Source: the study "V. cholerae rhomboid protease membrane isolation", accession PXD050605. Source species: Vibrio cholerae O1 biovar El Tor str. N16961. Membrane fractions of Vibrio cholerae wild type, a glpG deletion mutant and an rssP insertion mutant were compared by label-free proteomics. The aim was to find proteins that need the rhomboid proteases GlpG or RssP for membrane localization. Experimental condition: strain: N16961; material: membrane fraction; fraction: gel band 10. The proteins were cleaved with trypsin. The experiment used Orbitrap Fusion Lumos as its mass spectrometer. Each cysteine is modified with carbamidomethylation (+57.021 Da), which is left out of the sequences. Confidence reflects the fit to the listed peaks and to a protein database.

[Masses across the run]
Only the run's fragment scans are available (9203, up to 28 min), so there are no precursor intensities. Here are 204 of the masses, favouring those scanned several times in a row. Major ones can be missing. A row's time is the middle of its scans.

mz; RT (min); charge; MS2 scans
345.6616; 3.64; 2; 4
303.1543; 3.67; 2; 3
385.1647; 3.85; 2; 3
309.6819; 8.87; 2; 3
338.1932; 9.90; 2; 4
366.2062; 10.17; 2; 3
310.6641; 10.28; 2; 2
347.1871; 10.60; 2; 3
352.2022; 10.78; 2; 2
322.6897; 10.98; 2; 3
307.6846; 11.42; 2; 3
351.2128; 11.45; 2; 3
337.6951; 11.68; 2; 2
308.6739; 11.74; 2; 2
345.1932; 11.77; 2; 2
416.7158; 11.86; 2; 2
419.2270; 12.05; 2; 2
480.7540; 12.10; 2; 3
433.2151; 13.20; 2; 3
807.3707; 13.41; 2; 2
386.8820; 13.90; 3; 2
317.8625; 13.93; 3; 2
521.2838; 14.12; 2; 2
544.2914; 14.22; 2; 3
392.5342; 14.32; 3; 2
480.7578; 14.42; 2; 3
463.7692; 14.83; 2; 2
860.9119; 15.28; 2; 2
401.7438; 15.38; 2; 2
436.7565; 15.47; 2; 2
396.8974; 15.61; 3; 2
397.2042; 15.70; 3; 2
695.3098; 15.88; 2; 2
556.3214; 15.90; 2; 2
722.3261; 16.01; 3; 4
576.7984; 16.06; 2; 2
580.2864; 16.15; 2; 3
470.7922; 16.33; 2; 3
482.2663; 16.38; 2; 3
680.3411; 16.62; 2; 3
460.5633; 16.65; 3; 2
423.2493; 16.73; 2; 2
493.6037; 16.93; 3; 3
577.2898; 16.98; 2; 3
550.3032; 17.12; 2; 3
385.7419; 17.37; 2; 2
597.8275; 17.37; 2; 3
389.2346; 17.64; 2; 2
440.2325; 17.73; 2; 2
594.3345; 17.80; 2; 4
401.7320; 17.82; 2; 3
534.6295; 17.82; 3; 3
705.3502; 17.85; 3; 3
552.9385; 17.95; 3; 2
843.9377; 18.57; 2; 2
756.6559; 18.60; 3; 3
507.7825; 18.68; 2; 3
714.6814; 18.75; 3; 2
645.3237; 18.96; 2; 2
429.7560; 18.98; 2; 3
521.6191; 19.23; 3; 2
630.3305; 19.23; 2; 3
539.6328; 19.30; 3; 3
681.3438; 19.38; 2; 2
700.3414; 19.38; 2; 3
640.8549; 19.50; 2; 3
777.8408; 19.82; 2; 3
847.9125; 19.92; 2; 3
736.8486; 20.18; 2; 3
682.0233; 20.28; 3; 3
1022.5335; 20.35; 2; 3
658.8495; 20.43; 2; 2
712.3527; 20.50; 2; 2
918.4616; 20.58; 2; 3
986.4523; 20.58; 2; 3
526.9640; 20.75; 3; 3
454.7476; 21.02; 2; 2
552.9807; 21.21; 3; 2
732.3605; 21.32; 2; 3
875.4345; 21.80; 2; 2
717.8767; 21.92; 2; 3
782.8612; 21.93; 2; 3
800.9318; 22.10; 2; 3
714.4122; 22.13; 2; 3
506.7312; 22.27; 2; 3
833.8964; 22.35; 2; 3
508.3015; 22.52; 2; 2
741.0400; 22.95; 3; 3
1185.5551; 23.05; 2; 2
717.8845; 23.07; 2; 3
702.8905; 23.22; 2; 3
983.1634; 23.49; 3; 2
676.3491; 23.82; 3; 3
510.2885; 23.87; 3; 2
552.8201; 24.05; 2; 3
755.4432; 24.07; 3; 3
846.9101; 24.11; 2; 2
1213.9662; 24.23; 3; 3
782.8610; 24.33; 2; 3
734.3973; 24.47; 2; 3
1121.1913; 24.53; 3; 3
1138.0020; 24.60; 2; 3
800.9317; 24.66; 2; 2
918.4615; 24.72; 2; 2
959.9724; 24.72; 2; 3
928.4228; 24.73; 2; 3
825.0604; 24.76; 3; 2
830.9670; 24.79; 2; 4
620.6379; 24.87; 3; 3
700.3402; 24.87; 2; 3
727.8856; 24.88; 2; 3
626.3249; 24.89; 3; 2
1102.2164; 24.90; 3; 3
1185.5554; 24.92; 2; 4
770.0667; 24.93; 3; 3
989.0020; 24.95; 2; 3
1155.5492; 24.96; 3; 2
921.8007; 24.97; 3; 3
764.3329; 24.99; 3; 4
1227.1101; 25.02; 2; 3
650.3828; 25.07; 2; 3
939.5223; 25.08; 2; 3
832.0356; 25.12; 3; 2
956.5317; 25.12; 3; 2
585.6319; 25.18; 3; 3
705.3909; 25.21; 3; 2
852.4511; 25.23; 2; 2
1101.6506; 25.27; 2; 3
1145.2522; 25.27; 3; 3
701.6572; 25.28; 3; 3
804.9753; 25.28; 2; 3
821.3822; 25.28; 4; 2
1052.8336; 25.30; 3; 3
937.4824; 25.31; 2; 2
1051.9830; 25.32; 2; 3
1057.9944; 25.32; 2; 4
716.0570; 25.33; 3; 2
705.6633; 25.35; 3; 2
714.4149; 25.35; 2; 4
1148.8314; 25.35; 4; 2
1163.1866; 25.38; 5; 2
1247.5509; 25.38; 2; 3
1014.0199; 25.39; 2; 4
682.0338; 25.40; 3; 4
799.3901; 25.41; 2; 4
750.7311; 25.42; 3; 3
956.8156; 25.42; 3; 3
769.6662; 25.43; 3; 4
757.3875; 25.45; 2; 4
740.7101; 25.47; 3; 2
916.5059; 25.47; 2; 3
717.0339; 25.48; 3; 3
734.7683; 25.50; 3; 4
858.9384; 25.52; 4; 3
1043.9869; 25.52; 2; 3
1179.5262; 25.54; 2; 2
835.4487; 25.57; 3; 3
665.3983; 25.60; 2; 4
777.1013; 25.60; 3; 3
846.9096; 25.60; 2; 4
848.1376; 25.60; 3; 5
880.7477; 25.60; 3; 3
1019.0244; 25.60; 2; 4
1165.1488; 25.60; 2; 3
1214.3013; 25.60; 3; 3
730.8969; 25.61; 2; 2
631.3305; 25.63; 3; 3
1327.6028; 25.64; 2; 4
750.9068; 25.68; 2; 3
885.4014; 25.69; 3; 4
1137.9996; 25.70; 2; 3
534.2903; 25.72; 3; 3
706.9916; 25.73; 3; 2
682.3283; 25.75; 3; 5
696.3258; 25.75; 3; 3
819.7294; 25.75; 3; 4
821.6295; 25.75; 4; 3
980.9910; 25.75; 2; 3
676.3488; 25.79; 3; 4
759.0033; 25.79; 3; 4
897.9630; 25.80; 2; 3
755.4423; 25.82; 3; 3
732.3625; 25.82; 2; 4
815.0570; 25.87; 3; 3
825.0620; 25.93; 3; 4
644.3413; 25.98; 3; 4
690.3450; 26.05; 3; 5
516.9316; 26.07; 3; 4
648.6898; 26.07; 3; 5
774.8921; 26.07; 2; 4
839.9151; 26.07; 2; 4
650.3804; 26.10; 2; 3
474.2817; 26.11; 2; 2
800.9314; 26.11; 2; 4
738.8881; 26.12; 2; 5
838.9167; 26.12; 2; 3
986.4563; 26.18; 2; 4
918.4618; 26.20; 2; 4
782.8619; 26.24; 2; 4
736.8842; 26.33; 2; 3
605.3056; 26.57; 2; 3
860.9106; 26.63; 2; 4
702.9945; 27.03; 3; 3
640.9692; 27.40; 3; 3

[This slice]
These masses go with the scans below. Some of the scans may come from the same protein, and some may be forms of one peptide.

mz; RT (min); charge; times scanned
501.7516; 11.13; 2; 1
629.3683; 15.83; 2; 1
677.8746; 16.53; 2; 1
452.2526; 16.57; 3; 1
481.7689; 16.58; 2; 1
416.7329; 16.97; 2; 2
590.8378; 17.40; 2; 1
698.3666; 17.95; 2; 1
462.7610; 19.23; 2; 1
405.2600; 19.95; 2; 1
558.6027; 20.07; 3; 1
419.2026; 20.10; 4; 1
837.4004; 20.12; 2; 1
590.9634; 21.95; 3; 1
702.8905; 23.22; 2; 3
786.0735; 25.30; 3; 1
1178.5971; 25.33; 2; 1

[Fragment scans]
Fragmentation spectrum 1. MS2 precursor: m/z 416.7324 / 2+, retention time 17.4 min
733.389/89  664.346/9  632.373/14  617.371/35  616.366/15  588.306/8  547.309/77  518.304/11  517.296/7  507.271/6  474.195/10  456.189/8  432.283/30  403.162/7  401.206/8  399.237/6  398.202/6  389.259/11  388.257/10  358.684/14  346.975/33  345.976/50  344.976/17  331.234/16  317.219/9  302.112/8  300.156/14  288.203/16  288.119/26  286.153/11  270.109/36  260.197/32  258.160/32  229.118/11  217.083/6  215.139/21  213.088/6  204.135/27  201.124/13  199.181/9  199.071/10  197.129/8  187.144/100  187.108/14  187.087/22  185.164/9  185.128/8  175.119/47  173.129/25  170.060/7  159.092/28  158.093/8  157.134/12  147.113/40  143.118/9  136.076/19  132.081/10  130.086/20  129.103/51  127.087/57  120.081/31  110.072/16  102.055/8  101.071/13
Sequence: VWDTALK
Confidence: 99%
Not ruled out: none
Fragment annotation:
  129.103 y1-18
  130.086 y1-17
  147.113 y1
  159.092 immonium W
  258.160 a2
  260.197 y2
  270.109 int DTA-18
  286.153 b2
  288.119 int DTA
  331.234 y3
  358.684 y6-17^2
  401.206 int DTAL
  403.162 int WDT
  432.283 y4
  474.195 int WDTA
  547.309 y5
  733.389 y6

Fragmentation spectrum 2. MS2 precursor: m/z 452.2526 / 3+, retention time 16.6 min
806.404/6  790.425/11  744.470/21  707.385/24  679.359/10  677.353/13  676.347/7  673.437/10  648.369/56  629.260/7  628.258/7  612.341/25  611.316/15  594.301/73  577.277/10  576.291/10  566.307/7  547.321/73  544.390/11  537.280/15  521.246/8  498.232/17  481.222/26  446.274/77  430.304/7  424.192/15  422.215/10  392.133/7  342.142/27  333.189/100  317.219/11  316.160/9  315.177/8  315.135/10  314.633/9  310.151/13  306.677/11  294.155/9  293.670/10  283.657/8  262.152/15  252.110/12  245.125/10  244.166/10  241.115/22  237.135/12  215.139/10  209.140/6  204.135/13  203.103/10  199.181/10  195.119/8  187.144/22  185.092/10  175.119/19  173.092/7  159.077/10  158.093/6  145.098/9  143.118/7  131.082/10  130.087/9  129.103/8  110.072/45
Sequence: TAHNLGITTIASR
Confidence: 99%
Not ruled out: none
Fragment annotation:
  110.072 immonium H
  131.082 int AS-28
  145.098 a2
  158.093 y1-17
  159.077 int AS
  173.092 b2
  175.119 y1
  185.092 int TT-18
  187.144 int IT-28
  203.103 int TT
  215.139 int IT
  245.125 y2-17
  252.110 int HN
  262.152 y2
  310.151 b3
  315.177 y3-18
  316.160 y3-17
  333.189 y3
  422.215 int HNLG
  424.192 b4
  446.274 y4
  537.280 b5
  547.321 y5
  566.307 a6
  576.291 b6-18
  577.277 b6-17
  594.301 b6
  648.369 y6
  707.385 b7
  790.425 b8-18
Likely co-fragmented peptide: HVPM[+15.9949]M[+15.9949]LIGVHGE, charge 3, m/z 451.22; its peaks: b2 237.135, y3 342.142, b4 481.222, y5 498.232, y6 611.316, b5 628.258

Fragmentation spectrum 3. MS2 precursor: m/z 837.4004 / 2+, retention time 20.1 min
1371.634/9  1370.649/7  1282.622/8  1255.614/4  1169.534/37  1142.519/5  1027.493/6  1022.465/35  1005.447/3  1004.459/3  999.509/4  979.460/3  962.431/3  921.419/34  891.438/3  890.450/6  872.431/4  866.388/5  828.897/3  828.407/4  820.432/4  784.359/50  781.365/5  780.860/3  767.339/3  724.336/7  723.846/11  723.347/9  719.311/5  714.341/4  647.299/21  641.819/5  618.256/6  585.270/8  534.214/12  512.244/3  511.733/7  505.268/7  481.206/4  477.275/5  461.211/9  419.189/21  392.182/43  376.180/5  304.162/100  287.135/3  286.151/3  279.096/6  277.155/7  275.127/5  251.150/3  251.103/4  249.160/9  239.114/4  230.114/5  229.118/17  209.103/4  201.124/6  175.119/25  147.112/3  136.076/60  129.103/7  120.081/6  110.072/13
Sequence: LDYLFTHHLDDER
Confidence: 99%
Not ruled out: none
Fragment annotation:
  110.072 immonium H
  120.081 immonium F
  136.076 immonium Y
  175.119 y1
  201.124 a2
  229.118 b2
  239.114 int TH
  249.160 int YL-28
  251.103 int DY-28
  251.150 int HL
  275.127 int HH
  277.155 int YL
  279.096 int DY
  286.151 y2-18
  287.135 y2-17
  304.162 y2
  392.182 b3
  419.189 y3
  461.211 y7^2
  481.206 int HLDD
  505.268 b4
  511.733 y8^2
  534.214 y4
  585.270 y9^2
  641.819 y10^2
  647.299 y5
  714.341 y11-18^2
  723.347 y11^2
  723.846 y11^2+i
  767.339 y6-17
  780.860 y12^2
  781.365 y12^2+i
  784.359 y6
  828.897 precursor-17^2
  872.431 b7-18
  890.450 b7
  921.419 y7
  999.509 a8
  1004.459 y8-18
  1005.447 y8-17
  1022.465 y8
  1027.493 b8
  1169.534 y9
  1255.614 b10
  1282.622 y10
  1370.649 b11

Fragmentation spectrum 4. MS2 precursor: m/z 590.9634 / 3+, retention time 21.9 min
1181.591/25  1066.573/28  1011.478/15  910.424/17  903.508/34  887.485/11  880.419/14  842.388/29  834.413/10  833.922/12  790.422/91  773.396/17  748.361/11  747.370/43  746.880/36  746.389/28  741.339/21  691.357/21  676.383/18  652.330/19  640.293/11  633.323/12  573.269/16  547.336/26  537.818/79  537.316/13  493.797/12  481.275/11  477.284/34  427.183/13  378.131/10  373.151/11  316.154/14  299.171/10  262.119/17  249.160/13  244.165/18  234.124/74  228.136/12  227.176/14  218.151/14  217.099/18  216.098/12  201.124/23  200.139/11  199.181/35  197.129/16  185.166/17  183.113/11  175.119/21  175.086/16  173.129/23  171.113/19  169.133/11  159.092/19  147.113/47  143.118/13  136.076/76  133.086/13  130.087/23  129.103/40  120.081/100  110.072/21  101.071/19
Sequence: NFQSLDYINEFRPK
Confidence: 99%
Not ruled out: none
Fragment annotation:
  101.071 immonium Q
  120.081 immonium F
  129.103 y1-18
  130.087 y1-17
  136.076 immonium Y
  147.113 y1
  173.129 int SL-28
  183.113 int SL-18
  200.139 int IN-28
  201.124 int SL
  216.098 int QS
  228.136 int IN
  234.124 a2
  244.165 y2
  262.119 b2
  316.154 int SLD
  373.151 b3-17
  547.336 y4
  573.269 b5-17
  676.383 y5
  691.357 y11^2
  746.389 y12-18^2
  746.880 y12-17^2
  773.396 y6-17
  790.422 y6
  903.508 y7
  1066.573 y8
  1181.591 y9

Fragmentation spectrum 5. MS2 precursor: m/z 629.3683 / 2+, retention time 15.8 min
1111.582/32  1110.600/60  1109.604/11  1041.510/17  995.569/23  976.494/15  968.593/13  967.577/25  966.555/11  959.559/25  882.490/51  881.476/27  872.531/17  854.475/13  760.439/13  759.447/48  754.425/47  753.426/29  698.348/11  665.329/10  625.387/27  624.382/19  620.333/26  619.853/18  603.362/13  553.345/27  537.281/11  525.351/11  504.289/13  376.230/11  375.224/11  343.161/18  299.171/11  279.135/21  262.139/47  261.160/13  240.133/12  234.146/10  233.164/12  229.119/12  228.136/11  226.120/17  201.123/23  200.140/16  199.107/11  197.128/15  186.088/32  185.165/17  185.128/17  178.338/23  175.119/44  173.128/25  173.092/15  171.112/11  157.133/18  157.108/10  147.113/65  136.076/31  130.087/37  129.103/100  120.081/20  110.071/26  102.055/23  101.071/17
Sequence: ANLSLGVVSNKR
Confidence: 90%
Not ruled out: none
Fragment annotation:
  157.108 y1-18
  175.119 y1
  186.088 b2
  299.171 b3
  504.289 y4
  603.362 y5
  759.447 y7
  872.531 y8
  959.559 y9
Likely co-fragmented peptide: RLSPVAEQLDK, charge 2, m/z 628.35; its peaks: y1 147.113, y2 262.139, y3 375.224, b5 553.345, b6 624.382, b7 753.426

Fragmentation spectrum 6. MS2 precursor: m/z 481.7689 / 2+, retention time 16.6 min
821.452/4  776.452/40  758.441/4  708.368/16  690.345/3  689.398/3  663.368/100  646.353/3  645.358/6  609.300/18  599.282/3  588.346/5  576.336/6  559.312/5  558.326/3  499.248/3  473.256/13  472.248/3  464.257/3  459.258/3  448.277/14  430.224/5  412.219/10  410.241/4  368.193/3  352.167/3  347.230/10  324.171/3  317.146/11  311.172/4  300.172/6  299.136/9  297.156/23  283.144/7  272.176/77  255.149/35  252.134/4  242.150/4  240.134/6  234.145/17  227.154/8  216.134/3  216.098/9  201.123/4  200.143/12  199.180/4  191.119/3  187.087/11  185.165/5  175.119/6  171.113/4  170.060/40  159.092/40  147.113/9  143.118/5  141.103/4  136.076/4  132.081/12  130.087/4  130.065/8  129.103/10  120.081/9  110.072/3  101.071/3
Sequence: WISQTLSK
Confidence: 99%
Not ruled out: none
Fragment annotation:
  101.071 immonium Q
  129.103 y1-18
  130.087 y1-17
  147.113 y1
  159.092 immonium W
  201.123 int IS
  216.098 int SQ
  216.134 y2-18
  234.145 y2
  272.176 a2
  299.136 int SQT-18
  300.172 b2
  317.146 int SQT
  347.230 y3
  448.277 y4
  473.256 precursor-17^2
  558.326 y5-18
  559.312 y5-17
  576.336 y5
  599.282 b5-17
  645.358 y6-18
  663.368 y6
  758.441 y7-18
  776.452 y7

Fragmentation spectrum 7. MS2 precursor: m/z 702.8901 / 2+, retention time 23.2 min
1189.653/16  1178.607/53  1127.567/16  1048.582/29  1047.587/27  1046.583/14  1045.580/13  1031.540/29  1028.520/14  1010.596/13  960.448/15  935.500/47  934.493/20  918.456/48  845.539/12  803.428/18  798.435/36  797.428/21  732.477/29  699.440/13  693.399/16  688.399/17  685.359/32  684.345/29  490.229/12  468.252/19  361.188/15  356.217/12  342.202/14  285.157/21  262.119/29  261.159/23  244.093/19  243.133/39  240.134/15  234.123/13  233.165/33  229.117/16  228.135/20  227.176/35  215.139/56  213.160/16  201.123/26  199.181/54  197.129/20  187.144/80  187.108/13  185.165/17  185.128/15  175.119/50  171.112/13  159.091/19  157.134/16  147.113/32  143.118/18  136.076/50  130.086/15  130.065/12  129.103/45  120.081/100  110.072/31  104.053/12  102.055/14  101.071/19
Sequence: LIFLDDGTEILR
Confidence: 99%
Not ruled out: none
Fragment annotation:
  102.055 immonium E
  120.081 immonium F
  175.119 y1
  199.181 a2
  227.176 b2
  356.217 int EIL
  688.399 y6
  803.428 y7
  918.456 y8
  1031.540 y9
  1178.607 y10

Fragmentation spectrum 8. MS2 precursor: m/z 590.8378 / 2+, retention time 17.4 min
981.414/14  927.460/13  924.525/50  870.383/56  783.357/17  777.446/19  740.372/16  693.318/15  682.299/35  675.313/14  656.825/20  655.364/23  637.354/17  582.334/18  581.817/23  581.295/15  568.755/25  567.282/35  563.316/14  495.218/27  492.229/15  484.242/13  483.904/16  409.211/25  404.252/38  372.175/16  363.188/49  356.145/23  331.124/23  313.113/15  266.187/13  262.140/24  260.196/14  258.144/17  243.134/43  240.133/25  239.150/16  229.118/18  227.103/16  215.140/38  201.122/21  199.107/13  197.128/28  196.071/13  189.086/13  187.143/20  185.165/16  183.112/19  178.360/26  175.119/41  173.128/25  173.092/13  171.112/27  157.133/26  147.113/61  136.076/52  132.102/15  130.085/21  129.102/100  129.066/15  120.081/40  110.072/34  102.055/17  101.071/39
Sequence: QKFTLTSISR
Confidence: 90%
Not ruled out: none
Fragment annotation:
  101.071 a1
  120.081 immonium F
  175.119 y1
  239.150 b2-18
  240.133 b2-17
  563.316 y5
  582.334 precursor-17^2
  777.446 y7
  924.525 y8

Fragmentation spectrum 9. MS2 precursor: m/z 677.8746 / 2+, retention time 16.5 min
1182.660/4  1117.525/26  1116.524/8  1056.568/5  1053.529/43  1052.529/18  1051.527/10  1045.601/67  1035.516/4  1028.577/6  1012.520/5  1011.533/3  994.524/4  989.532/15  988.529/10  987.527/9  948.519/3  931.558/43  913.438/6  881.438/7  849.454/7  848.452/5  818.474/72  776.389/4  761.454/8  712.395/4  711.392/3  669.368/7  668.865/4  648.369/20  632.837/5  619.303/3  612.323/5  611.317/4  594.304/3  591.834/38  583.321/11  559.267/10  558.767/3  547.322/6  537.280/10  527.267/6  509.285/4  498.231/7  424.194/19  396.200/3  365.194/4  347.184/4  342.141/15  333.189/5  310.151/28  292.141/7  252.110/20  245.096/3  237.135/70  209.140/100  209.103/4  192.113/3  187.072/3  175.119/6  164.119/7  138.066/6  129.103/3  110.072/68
The same neutral mass as scan 2, at another charge and at about the same time. Recurring here: scan 2's b3, b4, b5, b6, y1, y3, y5 and y6.
Sequence: TAHNLGITTIASR
Confidence: 99%
Not ruled out: none
Fragment annotation:
  110.072 immonium H
  175.119 y1
  209.103 int AH
  252.110 int HN
  292.141 b3-18
  310.151 b3
  333.189 y3
  365.194 int HNL
  396.200 a4
  424.194 b4
  509.285 a5
  537.280 b5
  547.322 y5
  583.321 y11-17^2
  591.834 y11^2
  594.304 b6
  648.369 y6
  668.865 precursor-18^2
  669.368 precursor-17^2
  761.454 y7
  818.474 y8
  931.558 y9
  1028.577 y10-17
  1045.601 y10
  1182.660 y11

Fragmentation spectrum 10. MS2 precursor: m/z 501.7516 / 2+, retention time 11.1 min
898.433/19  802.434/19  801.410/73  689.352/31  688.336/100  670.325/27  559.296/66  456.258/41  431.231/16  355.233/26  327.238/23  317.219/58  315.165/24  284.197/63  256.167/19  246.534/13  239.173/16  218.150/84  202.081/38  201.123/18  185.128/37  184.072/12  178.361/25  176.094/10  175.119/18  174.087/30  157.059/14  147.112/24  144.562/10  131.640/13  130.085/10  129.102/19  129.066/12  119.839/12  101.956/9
Sequence: NSLEQQQR
Confidence: 99%
Not ruled out: none
Fragment annotation:
  174.087 a2
  175.119 y1
  184.072 b2-18
  202.081 b2
  315.165 b3
  431.231 y3
  559.296 y4
  670.325 y5-18
  688.336 y5
  801.410 y6

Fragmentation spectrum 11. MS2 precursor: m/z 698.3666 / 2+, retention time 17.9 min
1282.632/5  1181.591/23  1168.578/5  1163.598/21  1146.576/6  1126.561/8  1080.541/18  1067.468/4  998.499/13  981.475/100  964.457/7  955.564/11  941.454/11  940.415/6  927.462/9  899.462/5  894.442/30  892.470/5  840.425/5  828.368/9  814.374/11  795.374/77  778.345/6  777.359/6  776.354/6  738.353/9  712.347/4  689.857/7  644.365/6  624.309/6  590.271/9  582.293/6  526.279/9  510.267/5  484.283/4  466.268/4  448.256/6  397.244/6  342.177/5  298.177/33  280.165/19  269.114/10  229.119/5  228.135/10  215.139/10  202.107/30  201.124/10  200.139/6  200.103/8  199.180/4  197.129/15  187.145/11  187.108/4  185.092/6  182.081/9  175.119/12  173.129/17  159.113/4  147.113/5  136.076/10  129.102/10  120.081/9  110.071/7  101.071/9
Sequence: LTTVSVGNNTFSR
Confidence: 99%
Not ruled out: none
Fragment annotation:
  120.081 immonium F
  159.113 int VS-28
  173.129 int TV-28
  175.119 y1
  187.108 int VS
  187.145 a2
  197.129 b2-18
  201.124 int TV
  215.139 b2
  298.177 b3-18
  397.244 b4-18
  510.267 y4
  582.293 y11-18^2
  624.309 y5
  689.857 precursor-17^2
  738.353 y6
  777.359 y7-18
  778.345 y7-17
  795.374 y7
  894.442 y8
  964.457 y9-17
  981.475 y9
  1080.541 y10
  1181.591 y11
  1282.632 y12

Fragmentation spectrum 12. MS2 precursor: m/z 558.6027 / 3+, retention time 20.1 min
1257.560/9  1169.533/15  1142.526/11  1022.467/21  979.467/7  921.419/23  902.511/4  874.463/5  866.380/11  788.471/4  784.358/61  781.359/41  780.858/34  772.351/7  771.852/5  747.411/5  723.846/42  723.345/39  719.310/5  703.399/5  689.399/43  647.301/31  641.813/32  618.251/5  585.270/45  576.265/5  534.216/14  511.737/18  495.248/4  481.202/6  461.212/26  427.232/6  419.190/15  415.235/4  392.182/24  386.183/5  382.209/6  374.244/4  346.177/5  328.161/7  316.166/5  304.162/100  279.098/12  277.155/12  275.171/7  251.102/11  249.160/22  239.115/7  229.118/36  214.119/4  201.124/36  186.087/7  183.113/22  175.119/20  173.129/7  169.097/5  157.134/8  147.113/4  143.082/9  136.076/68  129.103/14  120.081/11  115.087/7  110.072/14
The same neutral mass as scan 3, in a different charge state and at about the same time. The peaks in common include that scan's y7^2, y8, y8^2, y9, y9^2, y10^2, y11^2 and y12^2.
Sequence: LDYLFTHHLDDER
Confidence: 99%
Not ruled out: none
Fragment annotation:
  110.072 immonium H
  120.081 immonium F
  136.076 immonium Y
  175.119 y1
  201.124 a2
  229.118 b2
  239.115 int TH
  249.160 int YL-28
  251.102 int DY-28
  277.155 int YL
  279.098 int DY
  304.162 y2
  386.183 int FTH
  392.182 b3
  419.190 y3
  461.212 y7^2
  481.202 int HLDD
  511.737 y8^2
  534.216 y4
  576.265 y9-18^2
  585.270 y9^2
  641.813 y10^2
  647.301 y5
  723.345 y11^2
  723.846 y11^2+i
  771.852 y12-18^2
  772.351 y12-17^2
  780.858 y12^2
  781.359 y12^2+i
  784.358 y6
  921.419 y7
  1022.467 y8
  1169.533 y9

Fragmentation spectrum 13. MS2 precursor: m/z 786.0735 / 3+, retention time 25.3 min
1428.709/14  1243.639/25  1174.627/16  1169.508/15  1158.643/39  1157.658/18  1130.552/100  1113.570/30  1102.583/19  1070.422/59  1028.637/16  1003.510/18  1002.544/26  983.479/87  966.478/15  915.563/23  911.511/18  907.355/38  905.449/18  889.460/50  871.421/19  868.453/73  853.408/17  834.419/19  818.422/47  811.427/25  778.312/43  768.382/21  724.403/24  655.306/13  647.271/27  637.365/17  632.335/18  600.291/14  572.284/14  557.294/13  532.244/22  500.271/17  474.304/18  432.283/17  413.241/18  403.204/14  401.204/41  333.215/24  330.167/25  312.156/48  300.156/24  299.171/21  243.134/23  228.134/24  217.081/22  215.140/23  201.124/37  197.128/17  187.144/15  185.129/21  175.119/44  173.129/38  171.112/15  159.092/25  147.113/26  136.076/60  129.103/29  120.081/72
Sequence: DTIAVESVINALFDGSSYSIVR
Confidence: 99%
Not ruled out: none
Fragment annotation:
  120.081 immonium F
  136.076 immonium Y
  171.112 int AV
  173.129 int SI-28
  175.119 y1
  185.129 int IA
  187.144 int TI-28
  197.128 int TI-18
  201.124 int SI
  215.140 int TI
  217.081 b2
  228.134 int IN
  299.171 int INA
  300.156 int AVE
  312.156 b3-18
  330.167 b3
  401.204 b4
  413.241 int IAVE
  474.304 y4
  500.271 b5
  637.365 y5
  724.403 y6
  811.427 y7
  868.453 y8
  983.479 y9
  1113.570 b11
  1130.552 y10
  1243.639 y11
  1428.709 y13
Likely co-fragmented peptide: ADGWAVGFNLGTVYEMDENNR, charge 3, m/z 786.69; its peaks: y3 403.204, y5 647.271, y6 778.312, y7 907.355, y8 1070.422

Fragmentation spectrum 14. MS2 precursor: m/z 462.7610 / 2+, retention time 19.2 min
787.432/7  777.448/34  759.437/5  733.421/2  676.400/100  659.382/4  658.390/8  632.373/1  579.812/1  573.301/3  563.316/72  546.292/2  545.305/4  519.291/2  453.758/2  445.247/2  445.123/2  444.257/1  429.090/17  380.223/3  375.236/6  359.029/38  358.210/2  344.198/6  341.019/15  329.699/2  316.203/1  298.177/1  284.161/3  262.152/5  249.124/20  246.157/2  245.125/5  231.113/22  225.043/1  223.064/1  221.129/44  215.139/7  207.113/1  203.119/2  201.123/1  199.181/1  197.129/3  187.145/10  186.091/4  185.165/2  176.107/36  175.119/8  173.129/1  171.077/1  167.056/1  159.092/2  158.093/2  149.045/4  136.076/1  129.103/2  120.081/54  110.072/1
Relative to scan 8, this peptide measures about 256.15 Da lighter. The peaks in common include scan 8's y1, y5 and y7.
Sequence: FTLTSISR
Confidence: 99%
Not ruled out: none
Fragment annotation:
  120.081 immonium F
  158.093 y1-17
  173.129 int SI-28
  175.119 y1
  187.145 int TL-28
  197.129 int TL-18
  201.123 int SI
  215.139 int TL
  221.129 a2
  231.113 b2-18
  245.125 y2-17
  249.124 b2
  262.152 y2
  329.699 y6-18^2
  344.198 b3-18
  358.210 y3-17
  375.236 y3
  380.223 y7-18^2
  444.257 y4-18
  445.247 b4-18
  453.758 precursor-18^2
  545.305 y5-18
  546.292 y5-17
  563.316 y5
  658.390 y6-18
  676.400 y6
  759.437 y7-18
  777.448 y7

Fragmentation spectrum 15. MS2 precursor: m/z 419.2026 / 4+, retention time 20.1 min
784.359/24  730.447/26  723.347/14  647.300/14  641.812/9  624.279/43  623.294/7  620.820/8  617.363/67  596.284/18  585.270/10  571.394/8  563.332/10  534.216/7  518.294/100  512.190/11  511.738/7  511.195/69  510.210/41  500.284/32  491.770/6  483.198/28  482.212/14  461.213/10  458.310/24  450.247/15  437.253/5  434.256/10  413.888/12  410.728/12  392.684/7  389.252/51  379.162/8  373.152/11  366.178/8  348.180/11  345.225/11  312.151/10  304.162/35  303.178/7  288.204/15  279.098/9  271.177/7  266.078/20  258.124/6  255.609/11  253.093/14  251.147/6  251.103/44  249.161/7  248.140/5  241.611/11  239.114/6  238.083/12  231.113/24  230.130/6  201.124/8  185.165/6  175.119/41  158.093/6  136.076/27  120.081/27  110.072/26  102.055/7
Same neutral mass as scan 3, at another charge and at about the same time. The peaks in common include that scan's y4, y5, y6, y7^2, y8^2, y9^2, y10^2 and y11^2.
Sequence: LDYLFTHHLDDER
Confidence: 99%
Not ruled out: none
Fragment annotation:
  102.055 immonium E
  110.072 immonium H
  120.081 immonium F
  136.076 immonium Y
  158.093 y1-17
  175.119 y1
  201.124 a2
  304.162 y2
  366.178 int HLD
  392.684 y6^2
  461.213 y7^2
  511.738 y8^2
  534.216 y4
  585.270 y9^2
  641.812 y10^2
  647.300 y5
  723.347 y11^2
  784.359 y6
Likely co-fragmented peptide: QFDHLVETLR, charge 3, m/z 419.89; its peaks: y2 288.204, y3 389.252, y4 518.294, y5 617.363, y6 730.447

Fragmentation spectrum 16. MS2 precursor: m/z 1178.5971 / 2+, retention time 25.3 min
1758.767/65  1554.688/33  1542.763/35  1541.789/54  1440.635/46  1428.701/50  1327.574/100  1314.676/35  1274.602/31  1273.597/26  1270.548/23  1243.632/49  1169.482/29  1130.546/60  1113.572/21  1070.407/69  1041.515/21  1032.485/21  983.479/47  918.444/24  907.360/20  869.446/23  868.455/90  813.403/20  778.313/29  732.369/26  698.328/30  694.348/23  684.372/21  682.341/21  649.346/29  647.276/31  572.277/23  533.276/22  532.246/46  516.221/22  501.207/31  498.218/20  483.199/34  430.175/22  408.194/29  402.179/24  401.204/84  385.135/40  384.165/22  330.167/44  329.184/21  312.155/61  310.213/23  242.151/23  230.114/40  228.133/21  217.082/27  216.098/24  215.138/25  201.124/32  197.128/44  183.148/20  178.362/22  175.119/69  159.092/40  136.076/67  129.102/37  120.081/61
The same neutral mass as scan 13, in a different charge state and at about the same time. Recurring here: that scan's b4, b11, y1, y8, y9, y10, y11 and y13.
Sequence: DTIAVESVINALFDGSSYSIVR
Confidence: 90%
Not ruled out: none
Fragment annotation:
  120.081 immonium F
  136.076 immonium Y
  175.119 y1
  217.082 b2
  312.155 b3-18
  330.167 b3
  401.204 b4
  698.328 b7-18
  868.455 y8
  983.479 y9
  1113.572 b11
  1130.546 y10
  1243.632 y11
  1314.676 y12
  1428.701 y13
  1541.789 y14
Likely co-fragmented peptide: ADGWAVGFNLGTVYEMDENNR, charge 2, m/z 1179.52; its peaks: b4 430.175, b5 501.207, y4 532.246, y5 647.276, y6 778.313, y7 907.360, y9 1169.482, y12 1440.635, y13 1554.688, y15 1758.767

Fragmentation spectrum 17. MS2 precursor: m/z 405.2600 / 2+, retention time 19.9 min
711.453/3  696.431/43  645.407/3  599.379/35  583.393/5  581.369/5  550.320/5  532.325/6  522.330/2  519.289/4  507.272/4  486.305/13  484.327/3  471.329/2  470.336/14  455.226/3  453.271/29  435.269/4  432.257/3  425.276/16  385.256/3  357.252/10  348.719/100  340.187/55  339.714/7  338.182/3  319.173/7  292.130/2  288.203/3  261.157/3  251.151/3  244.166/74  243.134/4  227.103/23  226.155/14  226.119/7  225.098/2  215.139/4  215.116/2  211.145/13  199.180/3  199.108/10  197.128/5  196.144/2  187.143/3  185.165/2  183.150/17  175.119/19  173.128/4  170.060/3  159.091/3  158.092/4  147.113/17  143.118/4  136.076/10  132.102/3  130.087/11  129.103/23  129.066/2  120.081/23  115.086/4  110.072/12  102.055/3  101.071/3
Sequence: LPELLPK
Confidence: 95%
Not ruled out: IPELIPK (confidence 5%)
The sequence fits with Ile and with Leu.
Fragment annotation, assuming the first:
  102.055 immonium E
  129.103 y1-18
  130.087 y1-17
  147.113 y1
  183.150 a2
  199.108 int PE-28
  211.145 b2
  215.139 int EL-28
  226.155 y2-18
  227.103 int PE
  243.134 int EL
  244.166 y2
  339.714 y6-18^2
  340.187 b3
  348.719 y6^2
  357.252 y3
  425.276 a4
  453.271 b4
  470.336 y4
  581.369 y5-18
  599.379 y5
  696.431 y6
Likely co-fragmented peptide: ISHVFLSISGR, charge 3, m/z 405.90; its peaks: y1 175.119, y3 319.173, b3 338.182, y4 432.257, y5 519.289

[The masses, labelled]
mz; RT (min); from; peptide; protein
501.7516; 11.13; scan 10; NSLEQQQR; yhjK
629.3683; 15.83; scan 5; ANLSLGVVSNKR; yhjK
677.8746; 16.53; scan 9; TAHNLGITTIASR; yhjK
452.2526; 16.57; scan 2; TAHNLGITTIASR; yhjK
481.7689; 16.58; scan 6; WISQTLSK; yhjK
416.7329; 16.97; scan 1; VWDTALK; bamC
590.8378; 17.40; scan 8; QKFTLTSISR; yhjK
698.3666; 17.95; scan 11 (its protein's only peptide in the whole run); LTTVSVGNNTFSR; Multidrug resistance protein, putative (Q9KRG7) (rests on one peptide)
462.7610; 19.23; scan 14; FTLTSISR; yhjK
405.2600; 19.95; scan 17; LPELLPK; bamC
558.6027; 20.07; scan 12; LDYLFTHHLDDER; yhjK
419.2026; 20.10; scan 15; LDYLFTHHLDDER; yhjK
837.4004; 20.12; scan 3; LDYLFTHHLDDER; yhjK
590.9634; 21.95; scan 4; NFQSLDYINEFRPK; yhjK
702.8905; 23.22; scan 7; LIFLDDGTEILR; yhjK
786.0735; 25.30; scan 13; DTIAVESVINALFDGSSYSIVR; yhjK
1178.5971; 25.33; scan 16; DTIAVESVINALFDGSSYSIVR; yhjK

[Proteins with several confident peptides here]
- Scans 1 and 17: 2 peptides of Outer membrane protein assembly factor BamC (bamC, Q9KQ48). These scans cover residues 111-117 and 249-255 of its 339 residues.
- Scans 2, 3, 4, 5, 6, 7, 8, 9, 10, 12, 13, 14, 15 and 16: 10 peptides of GGDEF and EAL domain-containing protein (yhjK, A0A655Y9I9). These scans cover residues 42-49, 71-104, 363-374, 516-523, 569-582 and 586-621 of its 646 residues.